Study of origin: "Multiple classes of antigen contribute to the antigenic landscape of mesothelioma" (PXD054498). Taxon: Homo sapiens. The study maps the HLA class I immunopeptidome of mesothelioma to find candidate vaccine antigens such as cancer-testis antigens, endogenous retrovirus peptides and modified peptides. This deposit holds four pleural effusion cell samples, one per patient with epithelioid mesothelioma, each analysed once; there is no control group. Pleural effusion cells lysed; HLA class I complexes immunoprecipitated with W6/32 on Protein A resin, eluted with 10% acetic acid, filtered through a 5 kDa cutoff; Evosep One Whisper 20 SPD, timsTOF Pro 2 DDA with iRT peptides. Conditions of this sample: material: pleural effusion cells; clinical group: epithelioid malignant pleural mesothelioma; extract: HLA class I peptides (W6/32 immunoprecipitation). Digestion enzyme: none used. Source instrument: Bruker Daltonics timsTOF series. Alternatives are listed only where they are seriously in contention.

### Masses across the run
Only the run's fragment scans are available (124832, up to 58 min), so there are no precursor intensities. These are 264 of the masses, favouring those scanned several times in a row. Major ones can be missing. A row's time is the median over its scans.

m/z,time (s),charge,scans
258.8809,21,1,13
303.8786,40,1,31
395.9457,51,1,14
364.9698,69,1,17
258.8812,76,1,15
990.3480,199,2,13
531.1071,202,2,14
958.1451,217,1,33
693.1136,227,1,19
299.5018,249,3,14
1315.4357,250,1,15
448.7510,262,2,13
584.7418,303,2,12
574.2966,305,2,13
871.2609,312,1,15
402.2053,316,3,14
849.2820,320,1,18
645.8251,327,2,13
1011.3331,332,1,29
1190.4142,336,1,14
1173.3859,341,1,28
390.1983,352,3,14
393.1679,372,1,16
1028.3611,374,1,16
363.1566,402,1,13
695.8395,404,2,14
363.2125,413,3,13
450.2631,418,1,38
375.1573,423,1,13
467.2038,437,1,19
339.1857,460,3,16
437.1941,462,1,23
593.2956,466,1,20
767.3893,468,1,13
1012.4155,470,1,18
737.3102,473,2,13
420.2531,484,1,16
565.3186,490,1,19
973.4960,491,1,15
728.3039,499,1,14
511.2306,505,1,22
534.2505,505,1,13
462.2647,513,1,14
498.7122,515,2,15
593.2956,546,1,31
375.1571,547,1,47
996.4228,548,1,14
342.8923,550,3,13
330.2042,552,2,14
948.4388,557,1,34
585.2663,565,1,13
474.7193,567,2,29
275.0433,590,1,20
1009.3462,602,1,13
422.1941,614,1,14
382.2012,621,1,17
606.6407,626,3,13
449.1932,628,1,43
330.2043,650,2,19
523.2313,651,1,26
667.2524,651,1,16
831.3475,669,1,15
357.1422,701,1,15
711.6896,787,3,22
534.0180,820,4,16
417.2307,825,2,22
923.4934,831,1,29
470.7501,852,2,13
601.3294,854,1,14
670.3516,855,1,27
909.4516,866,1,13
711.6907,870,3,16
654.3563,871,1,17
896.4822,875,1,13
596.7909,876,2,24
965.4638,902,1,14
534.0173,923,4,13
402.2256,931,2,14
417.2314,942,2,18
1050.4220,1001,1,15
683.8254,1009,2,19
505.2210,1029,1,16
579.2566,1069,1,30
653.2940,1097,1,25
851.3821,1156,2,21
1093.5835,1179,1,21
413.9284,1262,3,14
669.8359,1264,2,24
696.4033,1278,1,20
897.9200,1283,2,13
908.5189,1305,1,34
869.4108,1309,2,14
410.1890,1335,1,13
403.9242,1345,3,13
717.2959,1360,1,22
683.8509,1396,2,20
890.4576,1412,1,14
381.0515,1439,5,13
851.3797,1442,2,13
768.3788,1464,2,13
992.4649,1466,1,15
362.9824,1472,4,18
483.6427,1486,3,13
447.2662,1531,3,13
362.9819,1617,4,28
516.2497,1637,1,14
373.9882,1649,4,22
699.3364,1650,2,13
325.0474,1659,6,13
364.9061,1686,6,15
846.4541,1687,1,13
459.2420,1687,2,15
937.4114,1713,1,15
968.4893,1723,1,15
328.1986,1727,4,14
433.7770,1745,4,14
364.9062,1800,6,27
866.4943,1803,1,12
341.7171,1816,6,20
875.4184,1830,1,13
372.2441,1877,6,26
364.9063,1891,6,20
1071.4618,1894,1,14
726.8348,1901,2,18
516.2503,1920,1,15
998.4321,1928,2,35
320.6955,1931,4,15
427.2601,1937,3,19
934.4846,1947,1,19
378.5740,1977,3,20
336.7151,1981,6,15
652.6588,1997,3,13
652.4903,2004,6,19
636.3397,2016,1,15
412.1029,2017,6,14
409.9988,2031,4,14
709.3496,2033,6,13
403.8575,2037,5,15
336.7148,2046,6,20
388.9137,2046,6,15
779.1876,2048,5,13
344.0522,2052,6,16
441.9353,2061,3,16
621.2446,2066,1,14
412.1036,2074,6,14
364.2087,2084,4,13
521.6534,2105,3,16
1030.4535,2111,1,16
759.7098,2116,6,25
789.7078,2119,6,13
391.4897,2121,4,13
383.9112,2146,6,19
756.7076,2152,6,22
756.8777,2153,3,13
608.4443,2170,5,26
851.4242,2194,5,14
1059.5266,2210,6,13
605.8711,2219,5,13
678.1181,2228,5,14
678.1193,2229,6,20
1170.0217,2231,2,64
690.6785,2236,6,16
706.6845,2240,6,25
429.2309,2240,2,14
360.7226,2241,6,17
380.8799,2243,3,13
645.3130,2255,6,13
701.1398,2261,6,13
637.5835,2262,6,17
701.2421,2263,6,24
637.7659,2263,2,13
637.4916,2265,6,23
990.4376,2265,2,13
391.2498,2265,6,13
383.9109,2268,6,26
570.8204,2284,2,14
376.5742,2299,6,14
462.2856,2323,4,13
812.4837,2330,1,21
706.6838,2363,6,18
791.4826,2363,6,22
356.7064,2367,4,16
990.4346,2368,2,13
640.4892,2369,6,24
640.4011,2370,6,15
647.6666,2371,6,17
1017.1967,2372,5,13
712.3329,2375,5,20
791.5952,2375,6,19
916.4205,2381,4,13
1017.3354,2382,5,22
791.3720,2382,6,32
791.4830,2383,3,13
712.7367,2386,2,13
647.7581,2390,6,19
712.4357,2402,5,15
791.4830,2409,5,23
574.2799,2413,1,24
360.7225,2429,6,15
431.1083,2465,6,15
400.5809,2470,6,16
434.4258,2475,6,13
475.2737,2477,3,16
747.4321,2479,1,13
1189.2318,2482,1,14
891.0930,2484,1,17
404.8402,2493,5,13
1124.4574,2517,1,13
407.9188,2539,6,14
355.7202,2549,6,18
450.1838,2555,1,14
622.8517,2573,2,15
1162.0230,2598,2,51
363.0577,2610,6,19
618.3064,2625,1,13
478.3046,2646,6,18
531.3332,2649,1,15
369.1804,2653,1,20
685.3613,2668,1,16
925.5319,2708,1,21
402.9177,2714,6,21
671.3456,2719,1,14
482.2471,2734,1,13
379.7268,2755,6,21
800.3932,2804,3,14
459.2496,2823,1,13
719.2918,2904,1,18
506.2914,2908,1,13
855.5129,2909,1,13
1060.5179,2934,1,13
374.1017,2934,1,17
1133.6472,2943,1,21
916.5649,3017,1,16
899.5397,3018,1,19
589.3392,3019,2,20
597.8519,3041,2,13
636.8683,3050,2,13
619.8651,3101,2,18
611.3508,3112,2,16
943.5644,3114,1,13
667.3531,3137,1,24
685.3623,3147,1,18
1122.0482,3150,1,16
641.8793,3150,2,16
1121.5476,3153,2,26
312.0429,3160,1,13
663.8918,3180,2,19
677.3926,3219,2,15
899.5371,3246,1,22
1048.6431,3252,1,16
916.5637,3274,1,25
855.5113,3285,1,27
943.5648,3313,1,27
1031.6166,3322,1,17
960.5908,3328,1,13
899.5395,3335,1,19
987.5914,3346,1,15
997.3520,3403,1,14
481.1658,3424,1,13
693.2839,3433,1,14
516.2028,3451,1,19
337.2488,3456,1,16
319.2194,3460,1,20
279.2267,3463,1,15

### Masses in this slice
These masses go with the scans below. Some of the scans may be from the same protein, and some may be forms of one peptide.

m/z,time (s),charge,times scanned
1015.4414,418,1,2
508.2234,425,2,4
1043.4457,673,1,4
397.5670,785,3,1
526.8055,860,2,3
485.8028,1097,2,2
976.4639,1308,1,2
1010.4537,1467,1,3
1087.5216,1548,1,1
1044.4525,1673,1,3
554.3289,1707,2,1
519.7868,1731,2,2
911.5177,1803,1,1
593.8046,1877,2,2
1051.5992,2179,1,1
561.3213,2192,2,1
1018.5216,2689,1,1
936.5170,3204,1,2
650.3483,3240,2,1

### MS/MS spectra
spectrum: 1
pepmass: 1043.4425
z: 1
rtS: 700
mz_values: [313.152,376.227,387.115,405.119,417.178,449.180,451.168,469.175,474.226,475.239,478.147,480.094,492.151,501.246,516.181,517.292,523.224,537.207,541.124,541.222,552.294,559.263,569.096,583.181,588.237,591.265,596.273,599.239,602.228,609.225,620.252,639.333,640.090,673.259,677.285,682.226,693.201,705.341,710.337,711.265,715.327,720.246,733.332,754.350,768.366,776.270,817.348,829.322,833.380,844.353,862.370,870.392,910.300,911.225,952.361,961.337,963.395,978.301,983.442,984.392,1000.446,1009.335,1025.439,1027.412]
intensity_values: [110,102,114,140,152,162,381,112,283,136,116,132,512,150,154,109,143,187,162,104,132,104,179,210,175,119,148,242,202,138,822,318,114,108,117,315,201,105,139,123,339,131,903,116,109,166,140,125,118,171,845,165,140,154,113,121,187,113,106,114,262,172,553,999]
Call: SSDDSKLEY
Estimated confidence: very strong
Source protein: Arf-GAP with coiled-coil, ANK repeat and PH domain-containing protein 2 (ACAP2, Q15057)
Fragment matches: b4-H2O at 387.115, b4 at 405.119, b5 at 492.151, y4 at 552.294, b6-H2O at 602.228, b6 at 620.252, y5 at 639.333, a7 at 705.341, b7-H2O at 715.327, b7 at 733.332, y6 at 754.350, b8-H2O at 844.353, b8 at 862.370, parent-H2O at 1025.439

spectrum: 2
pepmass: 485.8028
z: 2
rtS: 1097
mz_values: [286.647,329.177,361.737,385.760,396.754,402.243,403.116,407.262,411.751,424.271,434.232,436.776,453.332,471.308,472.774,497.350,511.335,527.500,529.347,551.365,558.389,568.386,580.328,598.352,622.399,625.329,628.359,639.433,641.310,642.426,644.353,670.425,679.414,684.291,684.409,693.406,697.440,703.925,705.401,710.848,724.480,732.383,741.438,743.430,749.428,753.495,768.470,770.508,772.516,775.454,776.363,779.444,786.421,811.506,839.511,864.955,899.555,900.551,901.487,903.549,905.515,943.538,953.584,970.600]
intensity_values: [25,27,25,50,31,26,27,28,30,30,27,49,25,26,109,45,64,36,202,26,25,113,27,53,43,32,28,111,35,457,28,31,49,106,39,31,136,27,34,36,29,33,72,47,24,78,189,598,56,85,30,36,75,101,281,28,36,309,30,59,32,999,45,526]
Call: AEKLRVAAL
Estimated confidence: very strong
Source protein: P2Y purinoceptor 11 (P2RY11, Q96G91)
Fragment matches: b3 at 329.177, y7++ at 385.760, b8-NH3++ at 411.751, b4-H2O at 424.271, internal KLRV at 497.350, y5 at 529.347, b5-H2O at 580.328, b5 at 598.352, y6 at 642.426, b6-H2O at 679.414, b6 at 697.440, y7-NH3 at 753.495, b7 at 768.470, y7 at 770.508, a8 at 811.506, b8 at 839.511, y8 at 899.555, parent at 970.600

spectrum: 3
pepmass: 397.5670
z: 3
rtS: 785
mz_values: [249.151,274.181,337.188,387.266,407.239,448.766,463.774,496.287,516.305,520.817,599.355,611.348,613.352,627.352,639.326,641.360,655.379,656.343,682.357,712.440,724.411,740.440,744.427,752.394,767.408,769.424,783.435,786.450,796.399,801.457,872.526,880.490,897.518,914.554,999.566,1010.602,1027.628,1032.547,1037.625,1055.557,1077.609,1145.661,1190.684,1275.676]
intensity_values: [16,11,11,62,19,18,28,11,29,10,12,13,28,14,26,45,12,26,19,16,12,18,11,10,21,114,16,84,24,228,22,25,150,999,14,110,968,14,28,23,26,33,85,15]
Call: YLKNREVRL
Estimated confidence: very strong
Source protein: DDB1- and CUL4-associated factor 12 (DCAF12, Q5T6F0)
Fragment matches: a2 at 249.151, y3 at 387.266, y7-H2O++ at 448.766, y4 at 516.305, y5-NH3 at 655.379, y6-NH3 at 769.424, y6 at 786.450, y7-NH3 at 897.518, y7 at 914.554, y8-NH3 at 1010.602, y8 at 1027.628, parent at 1190.684

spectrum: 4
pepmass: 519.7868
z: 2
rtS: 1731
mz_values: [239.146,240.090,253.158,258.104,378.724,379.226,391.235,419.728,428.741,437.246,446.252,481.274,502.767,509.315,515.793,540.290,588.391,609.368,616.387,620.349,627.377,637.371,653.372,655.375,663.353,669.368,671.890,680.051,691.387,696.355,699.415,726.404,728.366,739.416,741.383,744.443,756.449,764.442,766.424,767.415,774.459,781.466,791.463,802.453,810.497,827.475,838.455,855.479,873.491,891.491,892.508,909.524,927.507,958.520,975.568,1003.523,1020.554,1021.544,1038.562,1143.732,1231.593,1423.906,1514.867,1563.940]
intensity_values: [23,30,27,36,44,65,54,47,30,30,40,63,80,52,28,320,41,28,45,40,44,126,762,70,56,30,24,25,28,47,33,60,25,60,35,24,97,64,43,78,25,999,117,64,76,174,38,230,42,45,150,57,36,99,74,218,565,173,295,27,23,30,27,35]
Call: EQKLRFAF
Estimated confidence: very strong
Source protein: Calcineurin subunit B type 1 (PPP3R1, P63098) (or a close relative)
Fragment matches: b2 at 258.104, y6++ at 391.235, b7-NH3++ at 428.741, b7++ at 437.246, b4-H2O at 481.274, y4 at 540.290, b5-H2O at 637.371, y5 at 653.372, b5 at 655.375, y6-NH3 at 764.442, a6 at 774.459, y6 at 781.466, b6 at 802.453, b7-H2O at 855.479, b7 at 873.491, y7-NH3 at 892.508, y7 at 909.524, parent at 1038.562

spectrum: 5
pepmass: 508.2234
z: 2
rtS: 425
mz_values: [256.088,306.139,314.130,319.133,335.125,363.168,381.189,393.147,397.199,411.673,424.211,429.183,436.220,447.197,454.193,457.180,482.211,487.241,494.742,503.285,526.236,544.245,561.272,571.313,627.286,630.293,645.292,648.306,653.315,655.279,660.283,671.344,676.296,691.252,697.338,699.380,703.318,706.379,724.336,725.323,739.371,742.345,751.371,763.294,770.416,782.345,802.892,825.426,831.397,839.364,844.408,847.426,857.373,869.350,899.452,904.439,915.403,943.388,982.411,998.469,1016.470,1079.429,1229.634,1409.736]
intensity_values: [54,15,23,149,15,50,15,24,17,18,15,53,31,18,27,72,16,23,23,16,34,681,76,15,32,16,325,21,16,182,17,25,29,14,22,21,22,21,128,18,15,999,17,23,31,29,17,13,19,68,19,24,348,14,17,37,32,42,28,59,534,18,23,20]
Call: GTDPTPQHY
Estimated confidence: very strong
Source protein: Tyrosine-protein kinase Fyn (FYN, P06241)
Fragment matches: b3-H2O at 256.088, internal TDP at 314.130, y2 at 319.133, y6-NH3++ at 363.168, internal PTPQ at 424.211, y7++ at 429.183, y3 at 447.197, b5-H2O at 454.193, y4-H2O at 526.236, y4 at 544.245, internal PTPQH at 561.272, y5-H2O at 627.286, y5 at 645.292, y6-H2O at 724.336, y6-NH3 at 725.323, y6 at 742.345, y7-H2O at 839.364, y7 at 857.373

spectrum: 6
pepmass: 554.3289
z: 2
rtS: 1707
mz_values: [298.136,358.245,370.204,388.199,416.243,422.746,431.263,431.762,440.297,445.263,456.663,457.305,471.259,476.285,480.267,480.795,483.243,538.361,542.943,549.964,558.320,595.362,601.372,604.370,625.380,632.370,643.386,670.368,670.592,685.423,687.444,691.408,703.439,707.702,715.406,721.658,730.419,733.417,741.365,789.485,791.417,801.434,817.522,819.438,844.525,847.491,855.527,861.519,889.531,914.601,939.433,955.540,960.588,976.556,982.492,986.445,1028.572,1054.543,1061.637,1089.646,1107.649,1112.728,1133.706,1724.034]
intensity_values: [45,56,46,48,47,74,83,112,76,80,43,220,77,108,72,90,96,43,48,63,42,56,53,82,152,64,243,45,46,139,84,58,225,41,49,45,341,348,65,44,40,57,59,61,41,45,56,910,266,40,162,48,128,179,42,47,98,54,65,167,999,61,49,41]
Call: FVKTKVWSL
Estimated confidence: very strong
Source protein: BLOC-3 complex member HPS1 (HPS1, Q92902)
Fragment matches: internal KTK at 358.245, y7-NH3++ at 422.746, y7++ at 431.263, b7++ at 445.263, internal VKTK at 457.305, b4 at 476.285, b8-NH3++ at 480.267, y8++ at 480.795, b5 at 604.370, y5 at 632.370, b6-H2O at 685.423, b6 at 703.439, y6-H2O at 715.406, y6 at 733.417, y7 at 861.519, b7 at 889.531, y8 at 960.588, b8 at 976.556, parent at 1107.649

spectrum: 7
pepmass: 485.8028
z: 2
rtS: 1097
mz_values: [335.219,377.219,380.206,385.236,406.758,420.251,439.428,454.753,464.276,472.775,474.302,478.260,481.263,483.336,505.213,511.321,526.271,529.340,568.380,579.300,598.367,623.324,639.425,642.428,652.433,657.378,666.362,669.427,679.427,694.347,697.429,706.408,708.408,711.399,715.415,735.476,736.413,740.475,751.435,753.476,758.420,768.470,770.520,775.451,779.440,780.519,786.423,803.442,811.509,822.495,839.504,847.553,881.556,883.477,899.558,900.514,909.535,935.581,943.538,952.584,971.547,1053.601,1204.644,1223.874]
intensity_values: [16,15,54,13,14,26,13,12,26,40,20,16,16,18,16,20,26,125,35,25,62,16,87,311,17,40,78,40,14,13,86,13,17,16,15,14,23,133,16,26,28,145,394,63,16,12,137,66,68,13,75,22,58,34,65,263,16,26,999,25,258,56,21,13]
The same precursor as scan 2 and at about the same time. The peaks in common include scan 2's b6, b7, b8, y5, y6, y7 and y8.
Call: AEKLRVAAL
Estimated confidence: very strong
Source protein: P2Y purinoceptor 11 (P2RY11, Q96G91)
Fragment matches: b8++ at 420.251, y5 at 529.340, b5 at 598.367, y6 at 642.428, a6 at 669.427, b6-H2O at 679.427, b6 at 697.429, a7 at 740.475, b7-NH3 at 751.435, y7-NH3 at 753.476, b7 at 768.470, y7 at 770.520, a8 at 811.509, b8-NH3 at 822.495, b8 at 839.504, y8-H2O at 881.556, y8 at 899.558

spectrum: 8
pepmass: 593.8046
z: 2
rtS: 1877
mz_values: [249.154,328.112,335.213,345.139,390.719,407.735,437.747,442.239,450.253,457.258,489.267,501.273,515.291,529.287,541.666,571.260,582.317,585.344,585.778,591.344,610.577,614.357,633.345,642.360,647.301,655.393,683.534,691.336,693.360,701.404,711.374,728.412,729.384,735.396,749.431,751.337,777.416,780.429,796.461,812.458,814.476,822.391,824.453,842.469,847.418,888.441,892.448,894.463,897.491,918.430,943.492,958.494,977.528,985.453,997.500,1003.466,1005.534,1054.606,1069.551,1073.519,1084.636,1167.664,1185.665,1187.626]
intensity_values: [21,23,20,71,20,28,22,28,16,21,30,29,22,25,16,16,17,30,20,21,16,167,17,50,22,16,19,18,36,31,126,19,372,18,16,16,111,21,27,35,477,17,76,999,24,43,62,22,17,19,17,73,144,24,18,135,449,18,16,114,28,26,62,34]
Call: IDGRSISLYY
Estimated confidence: very strong
Source protein: Nucleolin (NCL, P19338)
Fragment matches: y2 at 345.139, b4 at 442.239, a6 at 614.357, b6 at 642.360, b7-H2O at 711.374, b7 at 729.384, a8 at 814.476, b8-H2O at 824.453, b8 at 842.469, y8 at 958.494, a9 at 977.528, b9 at 1005.534, y9 at 1073.519

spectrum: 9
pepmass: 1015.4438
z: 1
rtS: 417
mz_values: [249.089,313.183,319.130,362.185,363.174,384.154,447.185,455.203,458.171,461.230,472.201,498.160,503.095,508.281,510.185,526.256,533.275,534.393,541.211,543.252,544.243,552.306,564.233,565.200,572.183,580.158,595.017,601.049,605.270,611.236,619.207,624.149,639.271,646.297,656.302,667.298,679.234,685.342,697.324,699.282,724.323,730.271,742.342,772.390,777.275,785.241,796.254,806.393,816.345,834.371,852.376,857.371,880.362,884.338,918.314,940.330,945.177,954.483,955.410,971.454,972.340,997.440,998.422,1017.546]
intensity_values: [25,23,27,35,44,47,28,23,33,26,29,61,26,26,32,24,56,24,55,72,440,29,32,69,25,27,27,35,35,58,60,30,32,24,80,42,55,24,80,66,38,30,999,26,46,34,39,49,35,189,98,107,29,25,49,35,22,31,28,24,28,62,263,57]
The same neutral mass as scan 5, at another charge and at about the same time. Recurring here: scan 5's y2, y4, y6 and y7.
Call: GTDPTPQHY
Estimated confidence: very strong
Source protein: Tyrosine-protein kinase Fyn (FYN, P06241)
Fragment matches: y2 at 319.130, internal PQH at 363.174, y3 at 447.185, b5 at 472.201, y4 at 544.243, b7 at 697.324, y6-H2O at 724.323, y6 at 742.342, b8-H2O at 816.345, b8 at 834.371, y7 at 857.371, parent-H2O at 997.440, parent-NH3 at 998.422

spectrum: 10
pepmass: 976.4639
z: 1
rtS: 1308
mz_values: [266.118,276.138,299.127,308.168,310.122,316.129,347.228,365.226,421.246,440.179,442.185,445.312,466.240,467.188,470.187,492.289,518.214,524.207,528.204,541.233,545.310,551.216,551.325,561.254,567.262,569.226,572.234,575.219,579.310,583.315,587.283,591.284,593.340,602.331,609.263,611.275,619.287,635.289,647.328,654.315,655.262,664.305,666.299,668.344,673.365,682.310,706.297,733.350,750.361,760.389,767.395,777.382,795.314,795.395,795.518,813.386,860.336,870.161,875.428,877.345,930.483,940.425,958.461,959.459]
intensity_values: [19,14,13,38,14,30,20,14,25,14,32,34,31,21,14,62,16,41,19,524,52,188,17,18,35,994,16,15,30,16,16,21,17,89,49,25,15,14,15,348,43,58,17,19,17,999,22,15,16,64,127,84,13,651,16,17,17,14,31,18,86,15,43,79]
Call: TDSAGHILY
Estimated confidence: very strong
Source protein: Transmembrane emp24 domain-containing protein 10 (TMED10, P49755)
Fragment matches: internal GHI at 308.168, a6 at 541.233, y4 at 545.310, b6-H2O at 551.216, b6 at 569.226, y5 at 602.331, a7 at 654.315, b7-H2O at 664.305, y6 at 673.365, b7 at 682.310, y7 at 760.389, a8 at 767.395, b8-H2O at 777.382, b8 at 795.395, y8 at 875.428, parent-H2O at 958.461, parent-NH3 at 959.459

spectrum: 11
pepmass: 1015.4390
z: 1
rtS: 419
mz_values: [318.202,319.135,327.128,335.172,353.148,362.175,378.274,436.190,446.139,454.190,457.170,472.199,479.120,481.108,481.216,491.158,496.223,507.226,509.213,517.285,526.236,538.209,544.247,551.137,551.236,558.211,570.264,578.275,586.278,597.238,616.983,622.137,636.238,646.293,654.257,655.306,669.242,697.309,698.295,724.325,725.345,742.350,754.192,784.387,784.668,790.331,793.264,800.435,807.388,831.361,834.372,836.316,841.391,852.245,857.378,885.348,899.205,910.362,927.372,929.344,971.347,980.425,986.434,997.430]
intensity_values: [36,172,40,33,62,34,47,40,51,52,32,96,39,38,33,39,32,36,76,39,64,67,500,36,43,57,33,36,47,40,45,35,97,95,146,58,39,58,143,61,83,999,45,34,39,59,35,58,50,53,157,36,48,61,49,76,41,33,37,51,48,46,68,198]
Same neutral mass as scan 5, in a different charge state and at about the same time. Recurring here: scan 5's y2, y4, y6 and y7.
Call: GTDPTPQHY
Estimated confidence: very strong
Source protein: Tyrosine-protein kinase Fyn (FYN, P06241)
Fragment matches: y2 at 319.135, b4-H2O at 353.148, b5-H2O at 454.190, b5 at 472.199, y4-H2O at 526.236, y4 at 544.247, b6-H2O at 551.236, b7 at 697.309, y6-H2O at 724.325, y6-NH3 at 725.345, y6 at 742.350, b8 at 834.372, y7 at 857.378, parent-H2O at 997.430

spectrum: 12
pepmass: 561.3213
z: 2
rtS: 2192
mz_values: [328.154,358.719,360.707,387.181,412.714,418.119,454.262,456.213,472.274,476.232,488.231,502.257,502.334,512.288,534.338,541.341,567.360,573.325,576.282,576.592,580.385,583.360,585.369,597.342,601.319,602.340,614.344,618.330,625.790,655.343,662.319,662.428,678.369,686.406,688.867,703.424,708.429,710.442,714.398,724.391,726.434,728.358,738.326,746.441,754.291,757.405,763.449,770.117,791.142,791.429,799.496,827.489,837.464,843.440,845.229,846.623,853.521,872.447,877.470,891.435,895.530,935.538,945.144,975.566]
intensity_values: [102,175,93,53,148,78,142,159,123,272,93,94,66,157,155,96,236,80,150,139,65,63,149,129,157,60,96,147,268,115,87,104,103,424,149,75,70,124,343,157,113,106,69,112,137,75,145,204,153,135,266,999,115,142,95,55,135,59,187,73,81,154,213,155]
Call: no reliable match

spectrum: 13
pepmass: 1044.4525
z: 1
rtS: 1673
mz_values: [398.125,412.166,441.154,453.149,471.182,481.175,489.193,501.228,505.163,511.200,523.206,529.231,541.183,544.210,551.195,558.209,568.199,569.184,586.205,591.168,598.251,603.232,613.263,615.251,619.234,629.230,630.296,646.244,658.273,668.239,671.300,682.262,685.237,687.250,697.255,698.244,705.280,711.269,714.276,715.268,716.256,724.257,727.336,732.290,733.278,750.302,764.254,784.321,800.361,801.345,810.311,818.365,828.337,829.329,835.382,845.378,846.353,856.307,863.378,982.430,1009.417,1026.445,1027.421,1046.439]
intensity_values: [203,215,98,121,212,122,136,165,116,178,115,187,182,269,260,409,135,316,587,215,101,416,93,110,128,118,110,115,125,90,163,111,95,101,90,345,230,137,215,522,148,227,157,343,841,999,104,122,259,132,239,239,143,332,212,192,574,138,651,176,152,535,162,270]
Call: STENGNFLY
Estimated confidence: very strong
Source protein: BLOC-3 complex member HPS1 (HPS1, Q92902)
Fragment matches: b5-H2O at 471.182, b5 at 489.193, b6-NH3 at 586.205, b6 at 603.232, y6 at 727.336, b7-H2O at 732.290, b7-NH3 at 733.278, b7 at 750.302, a8 at 835.382, b8-H2O at 845.378, b8-NH3 at 846.353, b8 at 863.378, parent-H2O at 1026.445, parent-NH3 at 1027.421

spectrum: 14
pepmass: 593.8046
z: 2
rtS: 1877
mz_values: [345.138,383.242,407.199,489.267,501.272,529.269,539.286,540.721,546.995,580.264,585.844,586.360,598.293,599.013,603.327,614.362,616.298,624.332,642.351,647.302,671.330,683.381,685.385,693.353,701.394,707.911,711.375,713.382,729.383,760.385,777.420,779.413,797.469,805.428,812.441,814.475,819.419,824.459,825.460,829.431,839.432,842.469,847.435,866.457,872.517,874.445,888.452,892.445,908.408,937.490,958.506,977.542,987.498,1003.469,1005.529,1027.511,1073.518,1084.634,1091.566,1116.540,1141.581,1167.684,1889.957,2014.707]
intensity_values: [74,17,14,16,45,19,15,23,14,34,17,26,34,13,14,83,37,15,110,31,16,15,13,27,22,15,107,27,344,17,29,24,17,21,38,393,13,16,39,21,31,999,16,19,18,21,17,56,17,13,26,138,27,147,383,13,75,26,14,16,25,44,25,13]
Same precursor as scan 8 and at about the same time. Recurring here: scan 8's b6, b7, b8, b9, y2 and y9.
Call: IDGRSISLYY
Estimated confidence: very strong
Source protein: Nucleolin (NCL, P19338)
Fragment matches: y2 at 345.138, a5 at 501.272, b5 at 529.269, a6 at 614.362, b6 at 642.351, a7 at 701.394, b7-H2O at 711.375, b7 at 729.383, a8 at 814.475, b8-H2O at 824.459, b8 at 842.469, a9 at 977.542, b9 at 1005.529, y9 at 1073.518

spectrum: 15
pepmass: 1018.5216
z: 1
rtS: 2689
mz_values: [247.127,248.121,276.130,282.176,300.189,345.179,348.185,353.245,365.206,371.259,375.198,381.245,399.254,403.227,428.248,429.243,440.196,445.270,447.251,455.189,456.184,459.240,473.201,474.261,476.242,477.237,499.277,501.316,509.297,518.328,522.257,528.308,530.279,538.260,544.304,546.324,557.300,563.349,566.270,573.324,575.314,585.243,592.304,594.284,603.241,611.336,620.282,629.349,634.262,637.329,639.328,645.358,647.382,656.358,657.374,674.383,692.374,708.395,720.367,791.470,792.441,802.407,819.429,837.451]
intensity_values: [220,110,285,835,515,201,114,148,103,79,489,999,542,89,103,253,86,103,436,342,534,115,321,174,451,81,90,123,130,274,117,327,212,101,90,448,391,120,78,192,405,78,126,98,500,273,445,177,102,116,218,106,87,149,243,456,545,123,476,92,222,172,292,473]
Call: VVTVFQYY
Estimated confidence: strong
Source protein: Rho family-interacting cell polarization regulator 2 (RIPOR2, Q9Y4F9)
Fragment matches: b3 at 300.189, internal TVF at 348.185, a4 at 371.259, internal VFQ at 375.198, b4-H2O at 381.245, b4 at 399.254, internal VTVF at 447.251, y3-H2O at 455.189, y3 at 473.201, internal TVFQ at 476.242, internal TVFQ isotope at 477.237, a5 at 518.328, b5-H2O at 528.308, internal VFQY at 538.260, b5 at 546.324, y4-NH3 at 603.241, b6 at 674.383, b7-H2O at 819.429, b7 at 837.451

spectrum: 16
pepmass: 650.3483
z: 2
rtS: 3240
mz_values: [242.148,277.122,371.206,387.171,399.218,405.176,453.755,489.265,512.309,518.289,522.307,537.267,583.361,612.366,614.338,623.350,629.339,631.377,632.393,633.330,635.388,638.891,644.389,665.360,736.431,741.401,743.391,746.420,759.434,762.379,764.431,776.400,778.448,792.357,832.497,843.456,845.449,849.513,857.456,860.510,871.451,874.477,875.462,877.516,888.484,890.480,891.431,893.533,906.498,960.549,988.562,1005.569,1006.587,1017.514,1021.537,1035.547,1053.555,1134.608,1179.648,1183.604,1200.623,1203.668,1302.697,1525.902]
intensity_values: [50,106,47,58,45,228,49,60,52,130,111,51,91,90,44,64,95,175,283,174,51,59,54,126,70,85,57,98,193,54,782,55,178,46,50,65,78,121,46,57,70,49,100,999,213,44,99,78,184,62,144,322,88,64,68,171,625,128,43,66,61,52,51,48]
Call: VFFKELIQEF
Estimated confidence: very strong
Source protein: Monocarboxylate transporter 4 (SLC16A3, O15427)
Fragment matches: internal IQ at 242.148, y2-H2O at 277.122, y3-H2O at 405.176, y7++ at 453.755, internal FKEL at 518.289, b4 at 522.307, b5-H2O at 633.330, a6 at 736.431, b6-H2O at 746.420, b6 at 764.431, a7 at 849.513, b7 at 877.516, y7-H2O at 888.484, y7 at 906.498, b8-NH3 at 988.562, b8 at 1005.569, b8 isotope at 1006.587, y8-H2O at 1035.547, y8 at 1053.555, b9 at 1134.608, y9-NH3 at 1183.604, y9 at 1200.623

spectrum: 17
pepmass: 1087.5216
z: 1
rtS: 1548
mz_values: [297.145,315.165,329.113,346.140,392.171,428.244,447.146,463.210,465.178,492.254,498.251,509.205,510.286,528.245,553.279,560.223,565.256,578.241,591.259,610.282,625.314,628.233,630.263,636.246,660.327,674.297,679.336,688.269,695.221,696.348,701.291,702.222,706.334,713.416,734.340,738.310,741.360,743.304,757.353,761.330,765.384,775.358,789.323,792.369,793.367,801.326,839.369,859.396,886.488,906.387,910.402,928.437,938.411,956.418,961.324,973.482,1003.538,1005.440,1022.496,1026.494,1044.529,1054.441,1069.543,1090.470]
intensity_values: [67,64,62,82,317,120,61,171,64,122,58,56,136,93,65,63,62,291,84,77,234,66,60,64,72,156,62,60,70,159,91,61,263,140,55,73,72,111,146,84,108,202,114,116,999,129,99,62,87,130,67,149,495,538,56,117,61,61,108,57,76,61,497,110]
Call: DYLADKSYI
Estimated confidence: very strong
Source protein: Elongation factor 1-beta (EEF1B2, P24534)
Fragment matches: internal ADK at 315.165, b3 at 392.171, internal LADK at 428.244, b4 at 463.210, y4 at 510.286, b5-H2O at 560.223, b5 at 578.241, y5 at 625.314, y6-NH3 at 679.336, y6 at 696.348, b6 at 706.334, b7-H2O at 775.358, b7 at 793.367, a8 at 928.437, b8-H2O at 938.411, b8 at 956.418

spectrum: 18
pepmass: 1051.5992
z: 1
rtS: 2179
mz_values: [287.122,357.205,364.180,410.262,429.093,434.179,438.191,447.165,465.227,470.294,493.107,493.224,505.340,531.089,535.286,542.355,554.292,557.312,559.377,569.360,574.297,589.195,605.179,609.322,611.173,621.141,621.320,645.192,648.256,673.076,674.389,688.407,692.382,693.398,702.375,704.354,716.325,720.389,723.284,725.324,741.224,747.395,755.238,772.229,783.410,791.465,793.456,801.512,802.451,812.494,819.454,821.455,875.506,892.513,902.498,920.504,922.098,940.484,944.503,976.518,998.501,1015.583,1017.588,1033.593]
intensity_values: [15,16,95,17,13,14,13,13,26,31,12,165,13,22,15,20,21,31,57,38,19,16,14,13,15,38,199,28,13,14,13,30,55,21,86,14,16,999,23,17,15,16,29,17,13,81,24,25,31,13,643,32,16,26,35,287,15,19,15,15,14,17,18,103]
Call: SYLEKVVTL
Estimated confidence: very strong
Source protein: ABI gene family member 3 (ABI3, Q9P2A4)
Fragment matches: internal EKV at 357.205, b3 at 364.180, a4 at 465.227, internal LEKV at 470.294, b4 at 493.224, y5-NH3 at 542.355, y5 at 559.377, b5 at 621.320, y6 at 688.407, b6-H2O at 702.375, b6 at 720.389, a7 at 791.465, y7 at 801.512, b7 at 819.454, a8 at 892.513, b8-H2O at 902.498, b8 at 920.504, parent-H2O at 1033.593

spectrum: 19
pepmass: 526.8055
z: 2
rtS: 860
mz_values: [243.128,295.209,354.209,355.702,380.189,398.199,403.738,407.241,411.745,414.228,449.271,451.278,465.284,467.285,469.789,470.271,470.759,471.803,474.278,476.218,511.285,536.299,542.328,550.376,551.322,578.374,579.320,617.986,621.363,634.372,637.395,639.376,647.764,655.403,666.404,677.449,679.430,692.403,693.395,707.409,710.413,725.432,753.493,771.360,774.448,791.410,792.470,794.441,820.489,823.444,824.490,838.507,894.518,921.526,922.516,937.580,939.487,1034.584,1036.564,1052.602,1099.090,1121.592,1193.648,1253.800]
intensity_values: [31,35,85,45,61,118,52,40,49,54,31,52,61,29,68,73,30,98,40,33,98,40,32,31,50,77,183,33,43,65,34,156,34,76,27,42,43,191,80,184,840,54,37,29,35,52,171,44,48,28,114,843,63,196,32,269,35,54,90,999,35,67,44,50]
Call: DVKAKLHEL
Estimated confidence: very strong
Source protein: Spectrin alpha chain, non-erythrocytic 1 (SPTAN1, Q13813)
Fragment matches: y2-H2O at 243.128, y6++ at 355.702, y3-H2O at 380.189, y3 at 398.199, b4 at 414.228, y4 at 511.285, b5 at 542.328, y5-H2O at 621.363, b6-H2O at 637.395, y5 at 639.376, b6 at 655.403, y6-H2O at 692.403, y6-NH3 at 693.395, y6 at 710.413, b7-H2O at 774.448, b7 at 792.470, y7-H2O at 820.489, y7 at 838.507, b8 at 921.526, b8 isotope at 922.516, y8 at 937.580, parent at 1052.602

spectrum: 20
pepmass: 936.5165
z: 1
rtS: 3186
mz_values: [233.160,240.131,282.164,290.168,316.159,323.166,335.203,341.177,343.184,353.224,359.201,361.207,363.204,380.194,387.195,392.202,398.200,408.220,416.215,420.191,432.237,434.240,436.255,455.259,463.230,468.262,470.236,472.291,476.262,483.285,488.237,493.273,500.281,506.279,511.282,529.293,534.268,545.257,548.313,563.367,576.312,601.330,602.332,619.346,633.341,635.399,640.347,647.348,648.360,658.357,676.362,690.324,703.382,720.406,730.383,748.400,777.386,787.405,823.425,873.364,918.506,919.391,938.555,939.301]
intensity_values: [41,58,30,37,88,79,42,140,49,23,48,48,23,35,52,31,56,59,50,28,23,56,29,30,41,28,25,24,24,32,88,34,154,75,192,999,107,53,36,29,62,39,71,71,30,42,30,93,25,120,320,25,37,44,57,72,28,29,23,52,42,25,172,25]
Call: IFFPAATGI
Estimated confidence: very strong
Source protein: Solute carrier family 12 member 1 (SLC12A1, Q13621) (or a close relative)
Fragment matches: a2 at 233.160, internal PAA at 240.131, y3 at 290.168, internal FPA at 316.159, internal PAAT at 341.177, y4 at 361.207, internal FPAA at 387.195, internal PAATG at 398.200, b3 at 408.220, y5 at 432.237, internal FFPA at 463.230, y6-H2O at 511.282, y6 at 529.293, a5 at 548.313, b5 at 576.312, a6 at 619.346, b6 at 647.348, b6 isotope at 648.360, y7-H2O at 658.357, y7 at 676.362, a7 at 720.406, b7-H2O at 730.383, b7 at 748.400, b8-H2O at 787.405, y8 at 823.425, parent-H2O at 918.506

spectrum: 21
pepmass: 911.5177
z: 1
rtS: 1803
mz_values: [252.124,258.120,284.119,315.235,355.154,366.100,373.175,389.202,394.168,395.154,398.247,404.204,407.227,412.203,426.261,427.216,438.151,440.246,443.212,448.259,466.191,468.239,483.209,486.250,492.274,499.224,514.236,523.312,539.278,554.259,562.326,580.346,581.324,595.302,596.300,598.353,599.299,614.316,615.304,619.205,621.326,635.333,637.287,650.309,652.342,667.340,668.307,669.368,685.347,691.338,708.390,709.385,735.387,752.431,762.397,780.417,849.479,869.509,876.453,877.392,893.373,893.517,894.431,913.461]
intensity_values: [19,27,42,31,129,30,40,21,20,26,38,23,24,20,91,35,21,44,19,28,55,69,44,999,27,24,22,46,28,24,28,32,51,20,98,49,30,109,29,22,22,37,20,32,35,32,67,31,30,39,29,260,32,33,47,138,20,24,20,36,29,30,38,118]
Call: LLAQPGEAL
Estimated confidence: very strong
Source protein: Telomeric repeat-binding factor 2-interacting protein 1 (TERF2IP, Q9NYB0)
Fragment matches: internal PGE at 284.119, internal PGEA at 355.154, y4 at 389.202, b4 at 426.261, y5-H2O at 468.239, y5 at 486.250, b5 at 523.312, b6-H2O at 562.326, b6 at 580.346, y6-H2O at 596.300, y6 at 614.316, y7-H2O at 667.340, y7-NH3 at 668.307, y7 at 685.347, b7 at 709.385, a8 at 752.431, b8-H2O at 762.397, b8 at 780.417, parent-H2O at 893.517

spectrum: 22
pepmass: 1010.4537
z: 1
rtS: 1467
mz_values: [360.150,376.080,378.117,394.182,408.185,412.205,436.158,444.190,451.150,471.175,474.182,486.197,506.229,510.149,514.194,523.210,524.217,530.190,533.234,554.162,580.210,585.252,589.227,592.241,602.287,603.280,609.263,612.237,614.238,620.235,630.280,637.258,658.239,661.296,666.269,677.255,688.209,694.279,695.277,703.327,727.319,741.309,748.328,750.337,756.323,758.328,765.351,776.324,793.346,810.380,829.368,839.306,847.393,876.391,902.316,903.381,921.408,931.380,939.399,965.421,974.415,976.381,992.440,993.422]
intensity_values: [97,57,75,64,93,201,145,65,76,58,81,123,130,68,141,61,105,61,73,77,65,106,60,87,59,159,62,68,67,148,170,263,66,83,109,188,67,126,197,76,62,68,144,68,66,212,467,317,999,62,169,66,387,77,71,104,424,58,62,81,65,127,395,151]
Call: YPFDNGVQA
Estimated confidence: very strong
Source protein: Carboxypeptidase M (CPM, P14384)
Fragment matches: internal PFD at 360.150, b3 at 408.185, b4 at 523.210, y6-H2O at 585.252, y6 at 603.280, a5 at 609.263, b5-NH3 at 620.235, internal PFDNGV at 630.280, b5 at 637.258, b6-NH3 at 677.255, b6 at 694.279, y7 at 750.337, a7 at 765.351, b7-NH3 at 776.324, b7 at 793.346, y8-H2O at 829.368, y8 at 847.393, b8-H2O at 903.381, b8 at 921.408, parent-H2O at 992.440, parent-NH3 at 993.422

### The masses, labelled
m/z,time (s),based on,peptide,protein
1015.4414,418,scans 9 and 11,GTDPTPQHY,FYN
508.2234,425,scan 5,GTDPTPQHY,FYN
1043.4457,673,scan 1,SSDDSKLEY,ACAP2
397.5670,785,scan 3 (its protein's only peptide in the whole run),YLKNREVRL,DCAF12 (rests on one peptide)
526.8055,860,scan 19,DVKAKLHEL,SPTAN1
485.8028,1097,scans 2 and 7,AEKLRVAAL,P2RY11
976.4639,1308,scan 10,TDSAGHILY,TMED10
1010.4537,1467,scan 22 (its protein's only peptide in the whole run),YPFDNGVQA,CPM (rests on one peptide)
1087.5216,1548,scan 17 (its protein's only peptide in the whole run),DYLADKSYI,EEF1B2 (rests on one peptide)
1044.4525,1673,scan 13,STENGNFLY,HPS1
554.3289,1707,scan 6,FVKTKVWSL,HPS1
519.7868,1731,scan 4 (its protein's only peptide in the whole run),EQKLRFAF,PPP3R1 (or a close relative) (rests on one peptide)
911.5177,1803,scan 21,LLAQPGEAL,TERF2IP
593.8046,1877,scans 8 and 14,IDGRSISLYY,NCL
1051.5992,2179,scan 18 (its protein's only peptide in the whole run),SYLEKVVTL,ABI3 (rests on one peptide)
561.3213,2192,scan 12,unknown,-
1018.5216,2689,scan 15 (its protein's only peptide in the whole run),VVTVFQYY,RIPOR2 (rests on one peptide)
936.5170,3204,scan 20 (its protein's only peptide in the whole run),IFFPAATGI,SLC12A1 (or a close relative) (rests on one peptide)
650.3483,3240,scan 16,VFFKELIQEF,SLC16A3

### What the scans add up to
- Scans 6 and 13: 2 peptides of BLOC-3 complex member HPS1 (HPS1, Q92902). These scans cover residues 73-81 and 577-585 of its 700 residues.